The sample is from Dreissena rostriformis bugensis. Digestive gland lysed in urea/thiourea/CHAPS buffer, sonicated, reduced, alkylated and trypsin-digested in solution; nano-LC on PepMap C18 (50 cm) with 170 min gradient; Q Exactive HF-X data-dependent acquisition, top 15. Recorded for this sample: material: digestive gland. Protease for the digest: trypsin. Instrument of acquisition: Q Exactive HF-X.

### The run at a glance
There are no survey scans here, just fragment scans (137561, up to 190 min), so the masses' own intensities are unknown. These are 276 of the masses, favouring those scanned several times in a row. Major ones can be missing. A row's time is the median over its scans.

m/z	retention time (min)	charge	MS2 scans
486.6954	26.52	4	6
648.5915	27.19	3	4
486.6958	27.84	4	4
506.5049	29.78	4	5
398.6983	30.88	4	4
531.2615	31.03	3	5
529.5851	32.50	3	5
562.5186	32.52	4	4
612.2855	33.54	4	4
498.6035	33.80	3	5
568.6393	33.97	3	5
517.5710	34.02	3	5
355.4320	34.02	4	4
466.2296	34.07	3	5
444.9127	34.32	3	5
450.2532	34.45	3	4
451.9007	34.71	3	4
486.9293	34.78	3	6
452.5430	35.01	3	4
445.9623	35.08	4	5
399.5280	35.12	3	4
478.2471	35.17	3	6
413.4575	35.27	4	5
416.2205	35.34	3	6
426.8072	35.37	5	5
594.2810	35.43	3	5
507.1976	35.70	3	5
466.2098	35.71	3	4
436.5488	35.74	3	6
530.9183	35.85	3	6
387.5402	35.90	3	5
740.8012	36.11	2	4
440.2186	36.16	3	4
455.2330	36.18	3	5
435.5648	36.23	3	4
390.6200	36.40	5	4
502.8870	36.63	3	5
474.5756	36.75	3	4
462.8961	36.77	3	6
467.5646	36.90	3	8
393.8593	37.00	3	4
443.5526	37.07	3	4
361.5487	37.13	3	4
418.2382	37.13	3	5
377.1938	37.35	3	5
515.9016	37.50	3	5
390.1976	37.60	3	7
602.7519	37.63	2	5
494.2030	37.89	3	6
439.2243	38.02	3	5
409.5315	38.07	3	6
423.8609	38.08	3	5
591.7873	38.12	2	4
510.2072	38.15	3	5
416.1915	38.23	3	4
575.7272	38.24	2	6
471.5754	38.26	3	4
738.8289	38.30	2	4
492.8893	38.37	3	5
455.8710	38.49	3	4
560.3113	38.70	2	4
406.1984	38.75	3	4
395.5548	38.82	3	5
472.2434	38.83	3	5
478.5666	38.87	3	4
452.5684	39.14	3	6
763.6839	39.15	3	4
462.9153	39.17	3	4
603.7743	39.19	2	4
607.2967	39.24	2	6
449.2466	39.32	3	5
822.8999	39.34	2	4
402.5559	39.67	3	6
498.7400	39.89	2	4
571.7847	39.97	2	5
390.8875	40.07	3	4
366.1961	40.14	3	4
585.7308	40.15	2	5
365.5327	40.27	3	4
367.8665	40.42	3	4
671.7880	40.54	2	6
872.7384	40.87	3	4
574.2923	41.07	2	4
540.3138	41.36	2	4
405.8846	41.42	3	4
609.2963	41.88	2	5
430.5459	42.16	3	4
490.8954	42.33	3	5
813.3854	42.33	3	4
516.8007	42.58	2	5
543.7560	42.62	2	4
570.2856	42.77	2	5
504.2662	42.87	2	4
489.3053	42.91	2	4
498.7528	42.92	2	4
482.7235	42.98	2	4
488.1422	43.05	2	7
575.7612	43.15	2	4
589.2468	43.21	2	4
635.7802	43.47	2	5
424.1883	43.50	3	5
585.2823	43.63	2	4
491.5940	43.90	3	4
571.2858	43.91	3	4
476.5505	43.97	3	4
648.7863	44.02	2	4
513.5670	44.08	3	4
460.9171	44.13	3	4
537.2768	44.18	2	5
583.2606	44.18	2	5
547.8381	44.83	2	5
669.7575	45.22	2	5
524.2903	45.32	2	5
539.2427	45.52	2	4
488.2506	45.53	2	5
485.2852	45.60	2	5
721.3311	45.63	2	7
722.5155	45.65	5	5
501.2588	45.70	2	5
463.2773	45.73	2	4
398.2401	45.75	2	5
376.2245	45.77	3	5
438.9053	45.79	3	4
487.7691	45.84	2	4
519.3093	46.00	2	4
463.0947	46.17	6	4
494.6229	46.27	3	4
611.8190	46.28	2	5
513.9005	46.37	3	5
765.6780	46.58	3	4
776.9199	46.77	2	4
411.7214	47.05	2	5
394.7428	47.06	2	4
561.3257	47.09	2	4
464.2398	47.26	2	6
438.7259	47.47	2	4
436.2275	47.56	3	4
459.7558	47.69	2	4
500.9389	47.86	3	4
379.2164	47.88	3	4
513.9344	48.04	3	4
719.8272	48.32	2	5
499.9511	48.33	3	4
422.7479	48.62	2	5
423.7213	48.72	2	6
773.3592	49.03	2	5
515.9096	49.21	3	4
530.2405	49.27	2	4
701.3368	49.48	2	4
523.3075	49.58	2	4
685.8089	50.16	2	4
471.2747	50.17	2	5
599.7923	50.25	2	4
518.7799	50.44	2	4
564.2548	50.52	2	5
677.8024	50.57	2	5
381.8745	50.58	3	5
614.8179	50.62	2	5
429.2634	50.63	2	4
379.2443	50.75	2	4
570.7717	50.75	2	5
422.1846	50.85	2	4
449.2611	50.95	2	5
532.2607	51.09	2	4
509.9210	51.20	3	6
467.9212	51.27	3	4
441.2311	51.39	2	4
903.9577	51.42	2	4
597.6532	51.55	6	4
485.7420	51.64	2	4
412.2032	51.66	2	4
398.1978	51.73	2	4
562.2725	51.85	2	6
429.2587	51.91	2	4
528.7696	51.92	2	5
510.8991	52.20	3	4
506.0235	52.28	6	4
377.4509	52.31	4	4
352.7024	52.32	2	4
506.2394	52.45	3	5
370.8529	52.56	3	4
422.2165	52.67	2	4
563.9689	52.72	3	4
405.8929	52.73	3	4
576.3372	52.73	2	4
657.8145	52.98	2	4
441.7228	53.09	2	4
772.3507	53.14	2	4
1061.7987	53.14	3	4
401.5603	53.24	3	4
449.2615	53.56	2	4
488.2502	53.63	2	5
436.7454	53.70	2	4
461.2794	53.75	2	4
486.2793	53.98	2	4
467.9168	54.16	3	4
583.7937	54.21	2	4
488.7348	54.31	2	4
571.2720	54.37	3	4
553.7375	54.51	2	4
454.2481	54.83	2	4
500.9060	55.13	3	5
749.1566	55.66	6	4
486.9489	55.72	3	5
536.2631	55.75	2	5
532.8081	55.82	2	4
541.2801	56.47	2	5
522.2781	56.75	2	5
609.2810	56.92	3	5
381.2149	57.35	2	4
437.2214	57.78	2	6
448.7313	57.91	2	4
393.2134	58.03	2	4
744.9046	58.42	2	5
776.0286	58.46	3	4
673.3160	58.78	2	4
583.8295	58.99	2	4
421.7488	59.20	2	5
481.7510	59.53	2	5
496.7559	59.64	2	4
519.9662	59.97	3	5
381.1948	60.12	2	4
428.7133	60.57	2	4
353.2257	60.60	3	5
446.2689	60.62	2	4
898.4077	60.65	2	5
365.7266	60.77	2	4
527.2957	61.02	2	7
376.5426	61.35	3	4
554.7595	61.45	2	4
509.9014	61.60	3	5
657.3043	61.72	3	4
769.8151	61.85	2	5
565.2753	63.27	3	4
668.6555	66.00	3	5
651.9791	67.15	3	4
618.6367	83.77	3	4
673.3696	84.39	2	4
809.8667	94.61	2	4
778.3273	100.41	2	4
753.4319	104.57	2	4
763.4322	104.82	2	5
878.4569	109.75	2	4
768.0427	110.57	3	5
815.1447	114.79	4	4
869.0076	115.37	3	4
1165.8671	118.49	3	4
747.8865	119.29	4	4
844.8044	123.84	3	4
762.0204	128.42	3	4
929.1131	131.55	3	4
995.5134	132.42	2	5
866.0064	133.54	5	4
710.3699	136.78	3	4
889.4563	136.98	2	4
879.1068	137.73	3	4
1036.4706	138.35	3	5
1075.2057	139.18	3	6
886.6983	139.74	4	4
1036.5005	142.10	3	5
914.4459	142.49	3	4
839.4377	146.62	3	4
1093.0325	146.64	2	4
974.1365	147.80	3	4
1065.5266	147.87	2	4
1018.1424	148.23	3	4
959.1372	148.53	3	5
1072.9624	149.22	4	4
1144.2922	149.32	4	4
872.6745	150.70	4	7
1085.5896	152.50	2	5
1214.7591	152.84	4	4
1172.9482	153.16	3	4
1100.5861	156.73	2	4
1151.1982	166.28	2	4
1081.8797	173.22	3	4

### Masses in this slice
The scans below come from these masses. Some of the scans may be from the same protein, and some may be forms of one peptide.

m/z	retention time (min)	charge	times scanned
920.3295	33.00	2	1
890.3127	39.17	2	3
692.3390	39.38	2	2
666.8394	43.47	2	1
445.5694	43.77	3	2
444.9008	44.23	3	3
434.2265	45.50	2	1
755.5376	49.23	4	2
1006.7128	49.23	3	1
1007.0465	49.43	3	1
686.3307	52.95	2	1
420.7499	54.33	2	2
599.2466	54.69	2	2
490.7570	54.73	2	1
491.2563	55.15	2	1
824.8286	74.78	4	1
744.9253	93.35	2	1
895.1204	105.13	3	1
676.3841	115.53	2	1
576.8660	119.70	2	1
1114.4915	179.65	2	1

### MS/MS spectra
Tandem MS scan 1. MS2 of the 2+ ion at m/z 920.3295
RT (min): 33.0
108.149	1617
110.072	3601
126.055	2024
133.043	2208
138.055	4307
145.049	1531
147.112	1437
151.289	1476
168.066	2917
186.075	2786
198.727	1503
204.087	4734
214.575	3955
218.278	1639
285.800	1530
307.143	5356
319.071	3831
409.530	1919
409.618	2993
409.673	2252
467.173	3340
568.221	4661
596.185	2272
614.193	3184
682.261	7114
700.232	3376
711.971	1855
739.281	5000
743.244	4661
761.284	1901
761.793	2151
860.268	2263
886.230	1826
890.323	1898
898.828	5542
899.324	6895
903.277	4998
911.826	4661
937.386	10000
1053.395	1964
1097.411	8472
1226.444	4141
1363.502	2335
Top hit: (carb)-C(cam)DASHEC(cam)PTGNTC(cam)C(cam)K
Estimated confidence: 80%
Close rivals: another sequence or form (confidence 20%)
From: Granulins domain-containing protein (DPMN_059675, A0A9D4C4F7, Dreissena polymorpha), if the peptide is right
Peaks accounted for: 147.112 y1, 307.143 y2, 467.173 y3, 568.221 y4, 682.261 y5, 739.281 y6, 937.386 y8, 1097.411 y9, 1226.444 y10, 1363.502 y11, 761.284 y13++, 319.071 b2, 614.193 b5, 743.244 b6, 903.277 b7, 596.185 b5-H2O, 911.826 p-NH3++, 110.072 imm. H, 133.043 imm. C(cam)

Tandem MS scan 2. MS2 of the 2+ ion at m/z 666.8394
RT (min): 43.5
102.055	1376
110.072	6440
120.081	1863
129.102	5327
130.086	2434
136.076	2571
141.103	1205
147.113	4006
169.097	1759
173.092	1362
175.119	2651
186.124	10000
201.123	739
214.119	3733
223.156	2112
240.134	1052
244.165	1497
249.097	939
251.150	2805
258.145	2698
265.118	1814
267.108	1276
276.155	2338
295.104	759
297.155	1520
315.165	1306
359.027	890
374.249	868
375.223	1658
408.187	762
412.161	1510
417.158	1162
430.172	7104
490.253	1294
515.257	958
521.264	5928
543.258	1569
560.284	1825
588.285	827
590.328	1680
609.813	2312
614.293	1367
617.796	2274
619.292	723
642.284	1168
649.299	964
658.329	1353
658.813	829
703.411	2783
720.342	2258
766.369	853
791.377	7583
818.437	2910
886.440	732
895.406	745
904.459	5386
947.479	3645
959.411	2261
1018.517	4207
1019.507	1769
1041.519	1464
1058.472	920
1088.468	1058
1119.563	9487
Top hit: NVTAEDLSEAKR
Estimated confidence: 99%
Close rivals: none in contention
From: Leucine-rich melanocyte differentiation-associated protein (DPMN_034380, A0A9D4RJP9, Dreissena polymorpha)
Peaks accounted for: 175.119 y1, 374.249 y3, 590.328 y5, 703.411 y6, 818.437 y7, 947.479 y8, 1018.517 y9, 1119.563 y10, 560.284 y10++, 609.813 y11++, 214.119 b2, 315.165 b3, 297.155 b3-H2O, 186.124 a2, 658.329 p-NH3++, 102.055 imm. E

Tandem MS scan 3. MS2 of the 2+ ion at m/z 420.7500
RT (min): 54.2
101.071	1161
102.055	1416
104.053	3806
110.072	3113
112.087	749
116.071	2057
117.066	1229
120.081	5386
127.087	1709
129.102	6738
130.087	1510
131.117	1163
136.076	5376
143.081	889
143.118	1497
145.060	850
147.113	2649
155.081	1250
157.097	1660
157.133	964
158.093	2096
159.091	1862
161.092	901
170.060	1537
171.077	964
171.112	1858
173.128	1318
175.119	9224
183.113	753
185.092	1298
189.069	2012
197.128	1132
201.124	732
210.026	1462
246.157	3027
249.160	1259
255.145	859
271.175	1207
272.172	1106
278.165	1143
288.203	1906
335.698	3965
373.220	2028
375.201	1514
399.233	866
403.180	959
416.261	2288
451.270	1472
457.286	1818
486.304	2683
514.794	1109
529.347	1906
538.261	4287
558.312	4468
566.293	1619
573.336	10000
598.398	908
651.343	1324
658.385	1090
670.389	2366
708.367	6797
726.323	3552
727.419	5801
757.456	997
Top hit: IGPSITPR
Estimated confidence: 99%
Close rivals: none in contention
From: Ubiquitin-like domain-containing protein (DPMN_138656, A0A9D4G7K9, Dreissena polymorpha)
Peaks accounted for: 175.119 y1, 272.172 y2, 373.220 y3, 486.304 y4, 573.336 y5, 670.389 y6, 335.698 y6++, 171.112 b2, 158.093 y1-NH3, 255.145 y2-NH3, 278.165 y5-H2O++, 143.118 a2, 112.087 imm. R-NH3

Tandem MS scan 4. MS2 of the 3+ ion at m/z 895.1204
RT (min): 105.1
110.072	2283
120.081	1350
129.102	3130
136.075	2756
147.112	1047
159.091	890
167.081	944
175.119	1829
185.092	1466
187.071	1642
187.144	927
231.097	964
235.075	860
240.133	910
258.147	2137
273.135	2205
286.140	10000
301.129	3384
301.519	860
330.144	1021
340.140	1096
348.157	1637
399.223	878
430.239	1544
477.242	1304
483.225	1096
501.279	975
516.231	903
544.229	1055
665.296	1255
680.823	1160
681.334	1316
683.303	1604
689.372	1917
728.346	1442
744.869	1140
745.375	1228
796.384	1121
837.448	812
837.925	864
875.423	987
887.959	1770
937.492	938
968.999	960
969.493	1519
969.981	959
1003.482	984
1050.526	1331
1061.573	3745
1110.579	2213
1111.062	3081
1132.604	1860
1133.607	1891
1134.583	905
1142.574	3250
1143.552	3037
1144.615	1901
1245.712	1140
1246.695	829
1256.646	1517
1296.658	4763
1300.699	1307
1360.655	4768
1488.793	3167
Top hit: unknown

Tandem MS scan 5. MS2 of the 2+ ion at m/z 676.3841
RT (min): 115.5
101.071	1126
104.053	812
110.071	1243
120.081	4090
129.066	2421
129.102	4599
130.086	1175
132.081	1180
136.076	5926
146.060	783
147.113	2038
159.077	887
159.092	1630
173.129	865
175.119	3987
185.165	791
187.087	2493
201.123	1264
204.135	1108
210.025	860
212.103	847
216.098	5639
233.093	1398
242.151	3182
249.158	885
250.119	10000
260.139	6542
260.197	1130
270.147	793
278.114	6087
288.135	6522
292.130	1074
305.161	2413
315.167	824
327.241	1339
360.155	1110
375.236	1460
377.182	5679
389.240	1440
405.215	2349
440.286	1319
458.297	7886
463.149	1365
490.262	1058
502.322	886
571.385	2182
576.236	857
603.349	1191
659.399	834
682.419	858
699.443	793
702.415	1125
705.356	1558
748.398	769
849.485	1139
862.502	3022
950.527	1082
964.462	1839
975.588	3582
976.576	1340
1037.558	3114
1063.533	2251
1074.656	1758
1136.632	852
Top hit: NYVLYQLPTLK
Estimated confidence: 99%
Close rivals: none in contention
From: Leucine-rich melanocyte differentiation-associated protein (DPMN_034380, A0A9D4RJP9, Dreissena polymorpha)
Peaks accounted for: 147.113 y1, 260.197 y2, 458.297 y4, 571.385 y5, 699.443 y6, 862.502 y7, 975.588 y8, 1074.656 y9, 278.114 b2, 377.182 b3, 490.262 b4, 129.102 y1-H2O, 130.086 y1-NH3, 440.286 y4-H2O, 682.419 y6-NH3, 360.155 b3-NH3, 250.119 a2, 405.215 LYQ internal, 101.071 imm. Q, 136.076 imm. Y
Apparently also in the isolation window: TNVSTFVIDLSR (2+), giving 175.119 y1, 216.098 b2, 315.167 b3, 375.236 y3, 603.349 y5, 702.415 y6, 849.485 y7, 950.527 y8, 1037.558 y9, 1136.632 y10

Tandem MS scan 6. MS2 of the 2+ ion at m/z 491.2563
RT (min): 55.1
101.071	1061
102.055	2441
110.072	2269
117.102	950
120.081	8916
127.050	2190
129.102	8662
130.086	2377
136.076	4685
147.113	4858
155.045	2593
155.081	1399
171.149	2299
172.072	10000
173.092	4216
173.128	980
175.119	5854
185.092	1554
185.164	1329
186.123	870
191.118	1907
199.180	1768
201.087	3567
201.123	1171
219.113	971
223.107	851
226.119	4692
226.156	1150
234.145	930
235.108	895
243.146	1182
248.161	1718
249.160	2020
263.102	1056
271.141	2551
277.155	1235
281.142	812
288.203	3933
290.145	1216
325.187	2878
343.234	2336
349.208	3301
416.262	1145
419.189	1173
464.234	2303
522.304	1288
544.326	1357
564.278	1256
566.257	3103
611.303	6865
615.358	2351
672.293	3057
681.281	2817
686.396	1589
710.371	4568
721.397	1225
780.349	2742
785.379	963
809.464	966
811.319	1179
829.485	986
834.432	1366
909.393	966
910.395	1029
Top hit: GNVVFDTTK selected as M+1
Estimated confidence: 99%
Close rivals: none in contention
From: GDP-L-fucose synthase (DPMN_046022, A0A9D4D7M2, Dreissena polymorpha)
Peaks accounted for: 147.113 y1, 248.161 y2, 349.208 y3, 464.234 y4, 611.303 y5, 710.371 y6, 172.072 b2, 271.141 b3, 129.102 y1-H2O, 130.086 y1-NH3, 155.045 b2-NH3, 243.146 a3, 120.081 imm. F

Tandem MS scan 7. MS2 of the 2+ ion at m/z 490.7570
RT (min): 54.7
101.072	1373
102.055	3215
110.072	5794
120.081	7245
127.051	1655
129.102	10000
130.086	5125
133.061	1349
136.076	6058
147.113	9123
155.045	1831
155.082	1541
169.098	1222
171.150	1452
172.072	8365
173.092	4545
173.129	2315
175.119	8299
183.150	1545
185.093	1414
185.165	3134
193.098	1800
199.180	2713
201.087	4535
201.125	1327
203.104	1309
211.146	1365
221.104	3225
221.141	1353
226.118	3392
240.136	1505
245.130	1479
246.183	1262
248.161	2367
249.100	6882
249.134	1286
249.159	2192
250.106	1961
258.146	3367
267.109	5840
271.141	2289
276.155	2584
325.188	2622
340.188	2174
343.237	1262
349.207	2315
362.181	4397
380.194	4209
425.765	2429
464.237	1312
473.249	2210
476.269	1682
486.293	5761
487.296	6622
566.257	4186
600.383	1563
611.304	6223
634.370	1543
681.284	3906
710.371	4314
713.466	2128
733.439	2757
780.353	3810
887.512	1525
Top hit: GNVVFDTTK
Estimated confidence: 99%
Close rivals: none in contention
From: GDP-L-fucose synthase (DPMN_046022, A0A9D4D7M2, Dreissena polymorpha)
Peaks accounted for: 147.113 y1, 248.161 y2, 349.207 y3, 464.237 y4, 611.304 y5, 710.371 y6, 172.072 b2, 271.141 b3, 129.102 y1-H2O, 130.086 y1-NH3, 155.045 b2-NH3, 120.081 imm. F

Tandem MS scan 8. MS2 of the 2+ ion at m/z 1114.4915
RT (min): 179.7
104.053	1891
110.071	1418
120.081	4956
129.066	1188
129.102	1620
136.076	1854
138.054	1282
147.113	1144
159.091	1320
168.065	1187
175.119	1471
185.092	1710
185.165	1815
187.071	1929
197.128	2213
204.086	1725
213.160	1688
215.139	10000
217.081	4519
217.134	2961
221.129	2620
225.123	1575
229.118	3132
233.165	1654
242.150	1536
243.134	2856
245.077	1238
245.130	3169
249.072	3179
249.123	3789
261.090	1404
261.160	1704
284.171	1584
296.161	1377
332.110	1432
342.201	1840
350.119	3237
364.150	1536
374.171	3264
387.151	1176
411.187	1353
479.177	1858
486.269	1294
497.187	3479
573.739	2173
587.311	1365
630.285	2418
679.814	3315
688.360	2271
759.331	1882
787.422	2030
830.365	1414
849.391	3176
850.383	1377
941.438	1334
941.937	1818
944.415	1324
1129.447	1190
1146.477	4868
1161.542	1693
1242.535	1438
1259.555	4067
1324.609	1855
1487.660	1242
Top hit: LVEEQC(cam)ANSDLVEMLFTDD
Estimated confidence: 99%
Close rivals: none in contention
From: Thioredoxin domain-containing protein 17 (DPMN_015429, A0A9D4N954, Dreissena polymorpha)
Peaks accounted for: 249.072 y2, 350.119 y3, 497.187 y4, 213.160 b2, 342.201 b3, 759.331 b6, 830.365 b7, 944.415 b8, 1146.477 b10, 1259.555 b11, 1487.660 b13, 332.110 y3-H2O, 479.177 y4-H2O, 1129.447 b10-NH3, 1242.535 b11-NH3, 185.165 a2, 364.150 FTD internal, 374.171 EML internal, 387.151 EEQ internal, 104.053 imm. M, 120.081 imm. F

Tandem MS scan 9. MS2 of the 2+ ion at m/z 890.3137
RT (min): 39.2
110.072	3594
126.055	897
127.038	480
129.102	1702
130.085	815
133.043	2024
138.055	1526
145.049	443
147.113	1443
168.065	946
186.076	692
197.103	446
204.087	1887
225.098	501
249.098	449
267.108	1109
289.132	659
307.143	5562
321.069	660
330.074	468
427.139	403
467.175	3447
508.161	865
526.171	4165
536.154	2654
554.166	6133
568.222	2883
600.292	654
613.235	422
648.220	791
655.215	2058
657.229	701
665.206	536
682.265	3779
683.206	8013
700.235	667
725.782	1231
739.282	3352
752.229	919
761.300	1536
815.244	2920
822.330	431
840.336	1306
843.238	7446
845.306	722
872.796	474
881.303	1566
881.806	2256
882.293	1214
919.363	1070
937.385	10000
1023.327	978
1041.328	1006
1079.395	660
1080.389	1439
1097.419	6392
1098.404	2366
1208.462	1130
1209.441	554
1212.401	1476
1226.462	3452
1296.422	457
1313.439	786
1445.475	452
Top hit: C(pyrocam)DASHEC(cam)PTGNTC(cam)C(cam)K
Estimated confidence: 75%
Close rivals: another sequence or form (confidence 25%)
From: Granulins domain-containing protein (DPMN_059675, A0A9D4C4F7, Dreissena polymorpha), if the peptide is right
Peaks accounted for: 147.113 y1, 307.143 y2, 467.175 y3, 568.222 y4, 682.265 y5, 739.282 y6, 840.336 y7, 937.385 y8, 1097.419 y9, 1226.462 y10, 725.782 y12++, 761.300 y13++, 330.074 b3, 554.166 b5, 683.206 b6, 843.238 b7, 1041.328 b9, 1212.401 b11, 1313.439 b12, 657.229 b12++, 129.102 y1-H2O, 130.085 y1-NH3, 289.132 y2-H2O, 822.330 y7-H2O, 919.363 y8-H2O, 1079.395 y9-H2O, 1080.389 y9-NH3, 1208.462 y10-H2O, 1209.441 y10-NH3, 536.154 b5-H2O, 665.206 b6-H2O, 1023.327 b9-H2O, 1296.422 b12-NH3, 648.220 b12-H2O++, 526.171 a5, 655.215 a6, 815.244 a7, 881.303 p-H2O++, 881.806 p-NH3++, 197.103 SH-CO internal, 225.098 SH internal, 249.098 HE-H2O internal, 267.108 HE internal, 321.069 C(cam)C(cam) internal, 427.139 HEC(cam) internal, 110.072 imm. H, 133.043 imm. C(cam)

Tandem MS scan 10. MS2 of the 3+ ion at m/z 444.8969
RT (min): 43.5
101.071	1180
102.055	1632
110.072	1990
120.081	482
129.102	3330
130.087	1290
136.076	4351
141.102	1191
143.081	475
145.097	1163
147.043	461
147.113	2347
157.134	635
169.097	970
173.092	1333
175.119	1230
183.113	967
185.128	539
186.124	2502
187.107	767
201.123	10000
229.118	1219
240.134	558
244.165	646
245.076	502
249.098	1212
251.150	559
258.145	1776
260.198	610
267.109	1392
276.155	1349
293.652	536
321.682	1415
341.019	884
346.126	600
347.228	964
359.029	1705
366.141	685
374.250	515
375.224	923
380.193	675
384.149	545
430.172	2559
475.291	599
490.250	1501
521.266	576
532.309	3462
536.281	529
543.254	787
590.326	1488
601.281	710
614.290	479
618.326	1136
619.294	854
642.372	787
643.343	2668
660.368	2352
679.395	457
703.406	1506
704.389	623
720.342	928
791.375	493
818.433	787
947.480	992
The same neutral mass as scan 2, at another charge and at about the same time. The peaks in common include that scan's y1, y3, y5, y6, y7 and y8.
Top hit: NVTAEDLSEAKR
Estimated confidence: 90%
Close rivals: none in contention
From: Leucine-rich melanocyte differentiation-associated protein (DPMN_034380, A0A9D4RJP9, Dreissena polymorpha)
Peaks accounted for: 175.119 y1, 374.250 y3, 590.326 y5, 703.406 y6, 818.433 y7, 947.480 y8, 186.124 a2, 102.055 imm. E

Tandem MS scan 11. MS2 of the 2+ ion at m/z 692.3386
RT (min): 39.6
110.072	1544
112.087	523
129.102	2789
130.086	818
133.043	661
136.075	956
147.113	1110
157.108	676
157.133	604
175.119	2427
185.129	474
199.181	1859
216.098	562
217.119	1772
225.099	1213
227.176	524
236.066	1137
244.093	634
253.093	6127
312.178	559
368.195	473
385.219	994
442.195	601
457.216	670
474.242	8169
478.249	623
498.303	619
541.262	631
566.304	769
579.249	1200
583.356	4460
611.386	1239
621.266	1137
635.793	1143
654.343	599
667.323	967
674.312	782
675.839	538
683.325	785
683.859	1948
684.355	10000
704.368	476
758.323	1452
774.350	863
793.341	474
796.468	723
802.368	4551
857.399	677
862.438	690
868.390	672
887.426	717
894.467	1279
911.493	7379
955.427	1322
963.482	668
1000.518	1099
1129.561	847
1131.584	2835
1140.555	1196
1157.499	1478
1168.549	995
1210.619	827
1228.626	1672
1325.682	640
Top hit: DHPSEQVITTEK
Estimated confidence: 90%
Close rivals: none in contention
From: DET1- and DDB1-associated protein 1 (DPMN_048228, A0A9D4I277, Dreissena polymorpha)
Peaks accounted for: 147.113 y1, 478.249 y4, 1131.584 y10, 566.304 y10++, 253.093 b2, 793.341 b7, 129.102 y1-H2O, 130.086 y1-NH3, 225.099 a2, 683.325 p-H2O++, 110.072 imm. H
Apparently also in the isolation window: RVEIIANDQGNR (2+), giving 175.119 y1, 385.219 b3, 474.242 y4, 498.303 b4, 611.386 b5, 774.350 y7, 796.468 b7, 887.426 y8, 911.493 b8, 1000.518 y9, 1129.561 y10, 1210.619 b11, 1228.626 y11

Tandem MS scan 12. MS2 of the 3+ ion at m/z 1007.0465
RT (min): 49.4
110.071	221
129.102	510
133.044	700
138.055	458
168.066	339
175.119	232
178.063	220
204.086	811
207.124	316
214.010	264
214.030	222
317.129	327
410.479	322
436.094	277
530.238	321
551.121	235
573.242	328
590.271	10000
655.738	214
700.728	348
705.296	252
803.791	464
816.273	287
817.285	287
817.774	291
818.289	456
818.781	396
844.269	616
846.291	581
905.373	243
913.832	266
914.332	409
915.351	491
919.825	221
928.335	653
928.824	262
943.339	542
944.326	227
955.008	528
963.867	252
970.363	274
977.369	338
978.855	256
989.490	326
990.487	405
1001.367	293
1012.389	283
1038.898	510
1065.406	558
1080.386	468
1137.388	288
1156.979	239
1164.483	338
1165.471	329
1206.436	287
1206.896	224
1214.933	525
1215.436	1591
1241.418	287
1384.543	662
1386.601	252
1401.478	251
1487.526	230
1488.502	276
Top hit: GVC(cam)C(cam)DDHVHC(cam)C(cam)PHGYVC(cam)AEDPGTC(cam)R selected as M+1
Estimated confidence: 99%
Close rivals: none in contention
From: Granulins domain-containing protein (DPMN_059675, A0A9D4C4F7, Dreissena polymorpha)
Peaks accounted for: 175.119 y1, 590.271 y5, 705.296 y6, 905.373 y8, 1065.406 y9, 1164.483 y10, 1384.543 y12, 317.129 b3, 844.269 b7, 943.339 b8, 1080.386 b9, 700.728 b11++, 817.774 b13++, 846.291 b14++, 977.369 b16++, 1214.933 b20++, 573.242 y5-NH3, 129.102 a2, 816.273 a7, 436.094 C(cam)C(cam)D internal, 551.121 C(cam)C(cam)DD internal, 110.071 imm. H, 133.044 imm. C(cam), 1215.436 b20++ isotope

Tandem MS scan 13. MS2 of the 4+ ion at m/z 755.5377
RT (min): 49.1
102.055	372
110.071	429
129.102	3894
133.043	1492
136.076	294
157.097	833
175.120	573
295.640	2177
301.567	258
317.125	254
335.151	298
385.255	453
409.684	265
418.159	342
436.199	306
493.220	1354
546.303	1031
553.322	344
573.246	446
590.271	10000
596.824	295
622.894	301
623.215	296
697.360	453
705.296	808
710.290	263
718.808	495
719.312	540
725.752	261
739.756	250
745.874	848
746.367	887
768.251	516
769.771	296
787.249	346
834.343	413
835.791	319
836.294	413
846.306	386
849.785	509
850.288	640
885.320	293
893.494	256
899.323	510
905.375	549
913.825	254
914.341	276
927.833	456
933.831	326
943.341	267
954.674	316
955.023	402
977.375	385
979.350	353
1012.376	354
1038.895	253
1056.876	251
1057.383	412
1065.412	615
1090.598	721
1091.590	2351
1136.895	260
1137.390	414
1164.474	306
Top hit: GVC(cam)C(cam)DDHVHC(cam)C(cam)PHGYVC(cam)AEDPGTC(cam)R selected as M+1
Estimated confidence: 99%
Close rivals: none in contention
From: Granulins domain-containing protein (DPMN_059675, A0A9D4C4F7, Dreissena polymorpha)
Peaks accounted for: 175.120 y1, 335.151 y2, 436.199 y3, 493.220 y4, 590.271 y5, 295.640 y5++, 705.296 y6, 834.343 y7, 905.375 y8, 1065.412 y9, 1164.474 y10, 954.674 y23+++, 157.097 b2, 317.125 b3, 943.341 b8, 846.306 b14++, 927.833 b15++, 977.375 b16++, 1057.383 b17++, 573.246 y5-NH3, 129.102 a2, 102.055 imm. E, 110.071 imm. H, 133.043 imm. C(cam), 136.076 imm. Y

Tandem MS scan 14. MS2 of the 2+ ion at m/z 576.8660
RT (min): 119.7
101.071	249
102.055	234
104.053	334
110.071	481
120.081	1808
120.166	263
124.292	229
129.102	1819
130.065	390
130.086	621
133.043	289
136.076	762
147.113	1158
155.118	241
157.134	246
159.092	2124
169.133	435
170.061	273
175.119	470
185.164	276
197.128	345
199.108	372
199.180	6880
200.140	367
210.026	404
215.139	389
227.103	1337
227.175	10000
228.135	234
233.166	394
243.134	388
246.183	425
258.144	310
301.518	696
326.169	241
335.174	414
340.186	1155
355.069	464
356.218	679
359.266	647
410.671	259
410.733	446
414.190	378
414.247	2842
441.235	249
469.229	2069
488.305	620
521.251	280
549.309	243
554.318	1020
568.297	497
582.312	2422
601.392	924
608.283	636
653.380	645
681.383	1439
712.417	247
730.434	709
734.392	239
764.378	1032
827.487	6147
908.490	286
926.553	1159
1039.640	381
Top hit: ILVPELELVK
Estimated confidence: 99%
Close rivals: none in contention
From: Proteasome activator Blm10 middle HEAT repeats region domain-containing protein (DPMN_099428, A0A9D4LFK4, Dreissena polymorpha)
Peaks accounted for: 147.113 y1, 246.183 y2, 359.266 y3, 488.305 y4, 601.392 y5, 730.434 y6, 827.487 y7, 414.247 y7++, 926.553 y8, 1039.640 y9, 227.175 b2, 129.102 y1-H2O, 130.086 y1-NH3, 712.417 y6-H2O, 199.180 a2, 169.133 VP-CO internal, 197.128 VP internal, 199.108 PE-CO internal, 215.139 EL-CO internal, 227.103 PE internal, 243.134 EL internal, 326.169 VPE internal, 340.186 PEL internal, 356.218 LEL internal, 469.229 PELE internal, 582.312 PELEL internal, 681.383 PELELV internal, 102.055 imm. E

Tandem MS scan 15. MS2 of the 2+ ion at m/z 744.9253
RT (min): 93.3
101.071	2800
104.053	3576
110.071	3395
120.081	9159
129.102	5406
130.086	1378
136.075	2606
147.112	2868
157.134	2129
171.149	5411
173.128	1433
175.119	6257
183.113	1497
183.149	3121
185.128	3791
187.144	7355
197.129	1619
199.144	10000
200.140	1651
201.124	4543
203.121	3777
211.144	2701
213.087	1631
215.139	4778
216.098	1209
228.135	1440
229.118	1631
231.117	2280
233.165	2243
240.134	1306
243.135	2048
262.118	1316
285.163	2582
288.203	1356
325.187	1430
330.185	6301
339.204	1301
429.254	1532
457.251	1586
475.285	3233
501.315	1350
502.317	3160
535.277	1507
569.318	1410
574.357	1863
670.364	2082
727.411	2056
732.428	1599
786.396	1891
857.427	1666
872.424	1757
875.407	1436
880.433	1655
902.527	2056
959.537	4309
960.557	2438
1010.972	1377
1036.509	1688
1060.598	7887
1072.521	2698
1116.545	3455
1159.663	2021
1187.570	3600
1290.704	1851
Top hit: VVMVTGGTGLVGSAIK
Estimated confidence: 99%
Close rivals: none in contention
From: GDP-L-fucose synthase (DPMN_046022, A0A9D4D7M2, Dreissena polymorpha)
Peaks accounted for: 147.112 y1, 475.285 y5, 574.357 y6, 902.527 y10, 959.537 y11, 1060.598 y12, 1159.663 y13, 1290.704 y14, 199.144 b2, 330.185 b3, 429.254 b4, 129.102 y1-H2O, 130.086 y1-NH3, 569.318 b6-H2O, 171.149 a2, 216.098 TGG internal, 104.053 imm. M

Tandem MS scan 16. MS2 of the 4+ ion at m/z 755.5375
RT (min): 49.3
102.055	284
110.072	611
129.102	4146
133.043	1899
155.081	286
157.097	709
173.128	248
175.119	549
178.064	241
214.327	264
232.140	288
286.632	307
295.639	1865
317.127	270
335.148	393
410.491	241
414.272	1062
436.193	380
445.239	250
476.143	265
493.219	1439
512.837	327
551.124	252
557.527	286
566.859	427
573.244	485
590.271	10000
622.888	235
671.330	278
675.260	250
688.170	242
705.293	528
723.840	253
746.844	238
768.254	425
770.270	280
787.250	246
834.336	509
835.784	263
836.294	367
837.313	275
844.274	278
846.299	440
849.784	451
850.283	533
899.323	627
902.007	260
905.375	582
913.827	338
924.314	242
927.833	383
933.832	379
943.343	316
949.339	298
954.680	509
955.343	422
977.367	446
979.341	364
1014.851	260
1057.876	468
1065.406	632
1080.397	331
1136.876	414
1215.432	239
Top hit: GVC(cam)C(cam)DDHVHC(cam)C(cam)PHGYVC(cam)AEDPGTC(cam)R selected as M+1
Estimated confidence: 99%
Close rivals: none in contention
From: Granulins domain-containing protein (DPMN_059675, A0A9D4C4F7, Dreissena polymorpha)
Peaks accounted for: 175.119 y1, 335.148 y2, 436.193 y3, 493.219 y4, 590.271 y5, 295.639 y5++, 705.293 y6, 834.336 y7, 905.375 y8, 1065.406 y9, 954.680 y23+++, 157.097 b2, 317.127 b3, 844.274 b7, 943.343 b8, 1080.397 b9, 846.299 b14++, 927.833 b15++, 977.367 b16++, 573.244 y5-NH3, 286.632 y5-H2O++, 129.102 a2, 155.081 PG internal, 476.143 C(cam)AED internal, 551.124 C(cam)C(cam)DD internal, 102.055 imm. E, 110.072 imm. H, 133.043 imm. C(cam)

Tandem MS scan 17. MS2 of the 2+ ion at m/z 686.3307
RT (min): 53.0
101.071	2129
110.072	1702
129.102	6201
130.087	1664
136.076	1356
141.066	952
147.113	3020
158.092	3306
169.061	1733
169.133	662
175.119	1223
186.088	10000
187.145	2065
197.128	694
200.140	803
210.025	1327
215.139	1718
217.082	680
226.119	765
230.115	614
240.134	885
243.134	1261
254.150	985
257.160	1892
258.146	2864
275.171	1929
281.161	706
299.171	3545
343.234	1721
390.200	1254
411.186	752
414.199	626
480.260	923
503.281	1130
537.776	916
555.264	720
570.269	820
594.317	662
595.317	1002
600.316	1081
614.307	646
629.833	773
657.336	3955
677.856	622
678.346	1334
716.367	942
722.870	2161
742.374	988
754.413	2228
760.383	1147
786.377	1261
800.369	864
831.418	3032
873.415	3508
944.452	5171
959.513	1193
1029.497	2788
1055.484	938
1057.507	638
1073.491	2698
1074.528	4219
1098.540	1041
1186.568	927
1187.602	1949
Top hit: ANLEASEGPC(cam)PVK
Estimated confidence: 99%
Close rivals: none in contention
From: DET1- and DDB1-associated protein 1 (DPMN_048228, A0A9D4I277, Dreissena polymorpha)
Peaks accounted for: 147.113 y1, 343.234 y3, 600.316 y5, 657.336 y6, 786.377 y7, 873.415 y8, 944.452 y9, 1073.491 y10, 1186.568 y11, 186.088 b2, 299.171 b3, 129.102 y1-H2O, 130.087 y1-NH3, 1055.484 y10-H2O, 169.061 b2-NH3, 281.161 b3-H2O, 411.186 b4-NH3, 158.092 a2, 169.133 PV-CO internal, 197.128 PV internal, 215.139 LE-CO internal, 217.082 SE internal, 243.134 LE internal

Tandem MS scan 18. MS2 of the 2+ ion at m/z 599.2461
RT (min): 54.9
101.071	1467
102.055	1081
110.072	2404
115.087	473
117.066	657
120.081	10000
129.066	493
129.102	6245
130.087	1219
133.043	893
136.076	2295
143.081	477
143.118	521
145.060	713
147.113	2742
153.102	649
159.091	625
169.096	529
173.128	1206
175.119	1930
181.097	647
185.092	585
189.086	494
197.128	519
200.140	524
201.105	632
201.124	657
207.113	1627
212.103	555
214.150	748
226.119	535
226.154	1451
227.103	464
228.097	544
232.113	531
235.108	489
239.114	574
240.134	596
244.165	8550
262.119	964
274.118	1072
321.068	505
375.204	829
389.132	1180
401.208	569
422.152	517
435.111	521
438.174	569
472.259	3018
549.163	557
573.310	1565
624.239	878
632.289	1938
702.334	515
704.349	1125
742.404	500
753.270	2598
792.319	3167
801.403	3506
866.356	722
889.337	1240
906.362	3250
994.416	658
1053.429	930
Top hit: GSFNC(cam)C(cam)PMPK
Estimated confidence: 99%
Close rivals: none in contention
From: Granulins domain-containing protein (DPMN_059675, A0A9D4C4F7, Dreissena polymorpha)
Peaks accounted for: 147.113 y1, 244.165 y2, 375.204 y3, 472.259 y4, 632.289 y5, 792.319 y6, 906.362 y7, 1053.429 y8, 145.060 b2, 129.102 y1-H2O, 130.087 y1-NH3, 226.154 y2-H2O, 889.337 y7-NH3, 274.118 b3-H2O, 117.066 a2, 207.113 SF-CO internal, 235.108 SF internal, 262.119 FN internal, 321.068 C(cam)C(cam) internal, 389.132 C(cam)PM internal, 422.152 FNC(cam) internal, 435.111 NC(cam)C(cam) internal, 549.163 C(cam)C(cam)PM internal, 120.081 imm. F, 133.043 imm. C(cam)

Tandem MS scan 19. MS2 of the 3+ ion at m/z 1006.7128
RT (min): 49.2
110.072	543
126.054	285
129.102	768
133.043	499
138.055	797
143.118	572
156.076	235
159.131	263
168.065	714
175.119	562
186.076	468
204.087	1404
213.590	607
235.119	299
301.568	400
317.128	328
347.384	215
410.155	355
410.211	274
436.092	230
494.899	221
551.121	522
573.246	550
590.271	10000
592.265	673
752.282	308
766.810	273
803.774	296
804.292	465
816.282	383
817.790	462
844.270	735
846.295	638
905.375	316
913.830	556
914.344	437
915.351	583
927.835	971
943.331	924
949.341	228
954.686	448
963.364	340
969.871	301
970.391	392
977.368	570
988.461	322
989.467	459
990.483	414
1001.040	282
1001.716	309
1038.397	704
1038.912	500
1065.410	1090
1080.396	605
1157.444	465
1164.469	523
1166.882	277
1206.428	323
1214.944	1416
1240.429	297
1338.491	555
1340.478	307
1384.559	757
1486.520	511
Top hit: GVC(cam)C(cam)DDHVHC(cam)C(cam)PHGYVC(cam)AEDPGTC(cam)R
Estimated confidence: 99%
Close rivals: none in contention
From: Granulins domain-containing protein (DPMN_059675, A0A9D4C4F7, Dreissena polymorpha)
Peaks accounted for: 175.119 y1, 590.271 y5, 905.375 y8, 1065.410 y9, 1164.469 y10, 1384.559 y12, 969.871 y16++, 1038.397 y17++, 954.686 y23+++, 317.128 b3, 844.270 b7, 943.331 b8, 1080.396 b9, 1240.429 b10, 817.790 b13++, 846.295 b14++, 927.835 b15++, 977.368 b16++, 1214.944 b20++, 573.246 y5-NH3, 129.102 a2, 1001.040 p-NH3+++, 235.119 PH internal, 436.092 C(cam)C(cam)D internal, 551.121 C(cam)C(cam)DD internal, 110.072 imm. H, 133.043 imm. C(cam)

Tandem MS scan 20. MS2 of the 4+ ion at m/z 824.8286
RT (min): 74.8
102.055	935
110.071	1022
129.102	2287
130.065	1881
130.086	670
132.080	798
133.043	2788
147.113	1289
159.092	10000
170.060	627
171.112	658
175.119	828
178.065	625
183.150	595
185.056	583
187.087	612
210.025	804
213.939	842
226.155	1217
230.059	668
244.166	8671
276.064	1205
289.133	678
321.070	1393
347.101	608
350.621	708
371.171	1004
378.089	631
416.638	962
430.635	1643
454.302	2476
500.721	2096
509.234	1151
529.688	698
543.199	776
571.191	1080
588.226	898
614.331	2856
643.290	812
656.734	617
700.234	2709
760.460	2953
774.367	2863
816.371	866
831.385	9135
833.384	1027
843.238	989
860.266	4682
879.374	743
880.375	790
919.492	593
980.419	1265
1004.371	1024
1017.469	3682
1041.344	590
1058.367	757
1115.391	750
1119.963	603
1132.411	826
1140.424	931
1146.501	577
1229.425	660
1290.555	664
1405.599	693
Top hit: C(cam)DASHEC(cam)PTGNTC(cam)C(cam)KLDSGEWGC(cam)C(cam)PLPK
Estimated confidence: 99%
Close rivals: none in contention
From: Granulins domain-containing protein (DPMN_059675, A0A9D4C4F7, Dreissena polymorpha)
Peaks accounted for: 147.113 y1, 244.166 y2, 454.302 y4, 614.331 y5, 774.367 y6, 831.385 y7, 1017.469 y8, 509.234 y8++, 1146.501 y9, 1290.555 y11, 1405.599 y12, 1119.963 y19++, 276.064 b2, 347.101 b3, 571.191 b5, 700.234 b6, 350.621 b6++, 860.266 b7, 430.635 b7++, 1058.367 b9, 529.688 b9++, 1115.391 b10, 1229.425 b11, 1140.424 b20++, 129.102 y1-H2O, 130.086 y1-NH3, 226.155 y2-H2O, 500.721 y8-NH3++, 656.734 b12-H2O++, 133.043 a1, 543.199 a5, 289.133 C(cam)K internal, 321.070 C(cam)C(cam) internal, 371.171 C(cam)PL internal, 378.089 GC(cam)C(cam) internal, 102.055 imm. E, 110.071 imm. H, 159.092 imm. W

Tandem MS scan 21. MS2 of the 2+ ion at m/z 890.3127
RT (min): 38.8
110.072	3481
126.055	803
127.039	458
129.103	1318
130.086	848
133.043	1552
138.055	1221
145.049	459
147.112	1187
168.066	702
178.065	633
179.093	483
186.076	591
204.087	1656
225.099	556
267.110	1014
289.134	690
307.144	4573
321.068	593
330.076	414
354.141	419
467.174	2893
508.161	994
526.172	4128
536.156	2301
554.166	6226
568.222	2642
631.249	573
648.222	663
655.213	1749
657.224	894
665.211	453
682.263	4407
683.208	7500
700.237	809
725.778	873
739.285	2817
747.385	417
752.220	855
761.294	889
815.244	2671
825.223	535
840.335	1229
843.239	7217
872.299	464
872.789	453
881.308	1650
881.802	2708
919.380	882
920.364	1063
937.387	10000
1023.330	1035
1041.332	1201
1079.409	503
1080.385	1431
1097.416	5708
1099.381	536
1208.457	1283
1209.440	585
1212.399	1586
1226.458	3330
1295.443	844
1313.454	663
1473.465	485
Top hit: C(pyrocam)DASHEC(cam)PTGNTC(cam)C(cam)K
Estimated confidence: 75%
Close rivals: another sequence or form (confidence 25%)
From: Granulins domain-containing protein (DPMN_059675, A0A9D4C4F7, Dreissena polymorpha), if the peptide is right
Peaks accounted for: 147.112 y1, 307.144 y2, 467.174 y3, 568.222 y4, 682.263 y5, 739.285 y6, 840.335 y7, 937.387 y8, 1097.416 y9, 1226.458 y10, 725.778 y12++, 761.294 y13++, 330.076 b3, 554.166 b5, 683.208 b6, 843.239 b7, 1041.332 b9, 1212.399 b11, 1313.454 b12, 657.224 b12++, 1473.465 b13, 129.103 y1-H2O, 130.086 y1-NH3, 289.134 y2-H2O, 919.380 y8-H2O, 920.364 y8-NH3, 1079.409 y9-H2O, 1080.385 y9-NH3, 1208.457 y10-H2O, 1209.440 y10-NH3, 536.156 b5-H2O, 825.223 b7-H2O, 1023.330 b9-H2O, 1295.443 b12-H2O, 648.222 b12-H2O++, 526.172 a5, 655.213 a6, 815.244 a7, 881.308 p-H2O++, 881.802 p-NH3++, 225.099 SH internal, 267.110 HE internal, 321.068 C(cam)C(cam) internal, 354.141 SHE internal, 631.249 PTGNTC(cam) internal, 110.072 imm. H, 133.043 imm. C(cam)

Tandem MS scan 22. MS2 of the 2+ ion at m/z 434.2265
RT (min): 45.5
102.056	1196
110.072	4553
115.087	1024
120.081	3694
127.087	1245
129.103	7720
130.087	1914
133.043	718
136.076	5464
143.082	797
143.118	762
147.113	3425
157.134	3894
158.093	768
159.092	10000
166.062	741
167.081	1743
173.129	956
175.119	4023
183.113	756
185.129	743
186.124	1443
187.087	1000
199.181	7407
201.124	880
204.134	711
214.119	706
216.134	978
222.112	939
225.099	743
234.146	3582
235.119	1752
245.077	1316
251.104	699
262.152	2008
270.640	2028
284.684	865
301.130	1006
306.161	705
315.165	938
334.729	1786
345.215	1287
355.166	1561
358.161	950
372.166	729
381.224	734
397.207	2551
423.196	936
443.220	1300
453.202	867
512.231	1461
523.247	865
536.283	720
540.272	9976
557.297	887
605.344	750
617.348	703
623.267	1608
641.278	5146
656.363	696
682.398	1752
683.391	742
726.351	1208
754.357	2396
Top hit: LIEDYSK
Estimated confidence: 98%
Close rivals: none in contention
From: Leucine-rich melanocyte differentiation-associated protein (DPMN_034380, A0A9D4RJP9, Dreissena polymorpha)
Peaks accounted for: 147.113 y1, 234.146 y2, 397.207 y3, 512.231 y4, 641.278 y5, 754.357 y6, 129.103 y1-H2O, 130.087 y1-NH3, 216.134 y2-H2O, 623.267 y5-H2O, 199.181 a2, 358.161 IED internal, 102.056 imm. E, 136.076 imm. Y

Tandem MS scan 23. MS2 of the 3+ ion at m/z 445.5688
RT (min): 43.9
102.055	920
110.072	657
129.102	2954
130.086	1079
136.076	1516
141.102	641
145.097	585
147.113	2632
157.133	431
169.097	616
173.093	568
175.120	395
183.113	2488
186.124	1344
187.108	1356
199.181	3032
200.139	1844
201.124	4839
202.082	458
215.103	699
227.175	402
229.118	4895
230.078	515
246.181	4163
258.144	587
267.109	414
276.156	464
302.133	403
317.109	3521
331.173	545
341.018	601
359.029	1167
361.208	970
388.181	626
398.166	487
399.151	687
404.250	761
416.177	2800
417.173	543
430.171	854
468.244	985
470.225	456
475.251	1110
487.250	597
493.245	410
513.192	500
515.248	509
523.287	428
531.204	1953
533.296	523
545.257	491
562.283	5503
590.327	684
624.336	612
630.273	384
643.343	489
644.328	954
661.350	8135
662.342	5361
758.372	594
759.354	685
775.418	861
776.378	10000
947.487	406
Top hit: no reliable match

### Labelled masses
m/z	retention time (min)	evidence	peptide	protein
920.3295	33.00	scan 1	(carb)-C(cam)DASHEC(cam)PTGNTC(cam)C(cam)K (uncertain)	Granulins domain-containing protein (A0A9D4C4F7), if the peptide is right
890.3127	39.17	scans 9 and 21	C(pyrocam)DASHEC(cam)PTGNTC(cam)C(cam)K (uncertain)	Granulins domain-containing protein (A0A9D4C4F7), if the peptide is right
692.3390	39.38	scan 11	DHPSEQVITTEK	DET1- and DDB1-associated protein 1 (A0A9D4I277)
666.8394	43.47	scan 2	NVTAEDLSEAKR	Leucine-rich melanocyte differentiation-associated protein (A0A9D4RJP9)
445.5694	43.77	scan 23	not assigned	-
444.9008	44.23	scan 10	NVTAEDLSEAKR	Leucine-rich melanocyte differentiation-associated protein (A0A9D4RJP9)
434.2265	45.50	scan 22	LIEDYSK	Leucine-rich melanocyte differentiation-associated protein (A0A9D4RJP9)
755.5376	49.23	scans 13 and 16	GVC(cam)C(cam)DDHVHC(cam)C(cam)PHGYVC(cam)AEDPGTC(cam)R selected as M+1	Granulins domain-containing protein (A0A9D4C4F7)
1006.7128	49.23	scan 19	GVC(cam)C(cam)DDHVHC(cam)C(cam)PHGYVC(cam)AEDPGTC(cam)R	Granulins domain-containing protein (A0A9D4C4F7)
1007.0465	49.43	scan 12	GVC(cam)C(cam)DDHVHC(cam)C(cam)PHGYVC(cam)AEDPGTC(cam)R selected as M+1	Granulins domain-containing protein (A0A9D4C4F7)
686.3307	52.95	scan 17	ANLEASEGPC(cam)PVK	DET1- and DDB1-associated protein 1 (A0A9D4I277)
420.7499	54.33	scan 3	IGPSITPR	Ubiquitin-like domain-containing protein (A0A9D4G7K9)
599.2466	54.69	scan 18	GSFNC(cam)C(cam)PMPK	Granulins domain-containing protein (A0A9D4C4F7)
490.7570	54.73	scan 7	GNVVFDTTK	GDP-L-fucose synthase (A0A9D4D7M2)
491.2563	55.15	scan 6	GNVVFDTTK selected as M+1	GDP-L-fucose synthase (A0A9D4D7M2)
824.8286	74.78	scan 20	C(cam)DASHEC(cam)PTGNTC(cam)C(cam)KLDSGEWGC(cam)C(cam)PLPK	Granulins domain-containing protein (A0A9D4C4F7)
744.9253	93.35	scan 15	VVMVTGGTGLVGSAIK	GDP-L-fucose synthase (A0A9D4D7M2)
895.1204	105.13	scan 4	not assigned	-
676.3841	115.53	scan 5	NYVLYQLPTLK	Leucine-rich melanocyte differentiation-associated protein (A0A9D4RJP9)
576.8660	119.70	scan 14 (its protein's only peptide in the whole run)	ILVPELELVK	Proteasome activator Blm10 middle HEAT repeats region domain-containing protein (A0A9D4LFK4) (rests on one peptide)
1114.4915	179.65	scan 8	LVEEQC(cam)ANSDLVEMLFTDD	Thioredoxin domain-containing protein 17 (A0A9D4N954)

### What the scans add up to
- Scans 2, 5, 10 and 22: 3 peptides of Leucine-rich melanocyte differentiation-associated protein (DPMN_034380, A0A9D4RJP9, Dreissena polymorpha). These scans cover residues 51-57, 160-170 and 176-187 of its 256 residues.
- Scans 6, 7 and 15: 2 peptides of GDP-L-fucose synthase (DPMN_046022, A0A9D4D7M2, Dreissena polymorpha). These scans cover residues 6-21 and 263-271 of its 317 residues.
- Scans 11 and 17: 2 peptides of DET1- and DDB1-associated protein 1 (DPMN_048228, A0A9D4I277, Dreissena polymorpha). These scans cover residues 40-51 and 76-88 of its 98 residues.
- Scans 12, 13, 16, 18, 19 and 20: 3 peptides of Granulins domain-containing protein (DPMN_059675, A0A9D4C4F7, Dreissena polymorpha). These scans cover residues 223-250 and 2050-2084 of its 2107 residues. Scans 1, 9 and 21 may belong here too.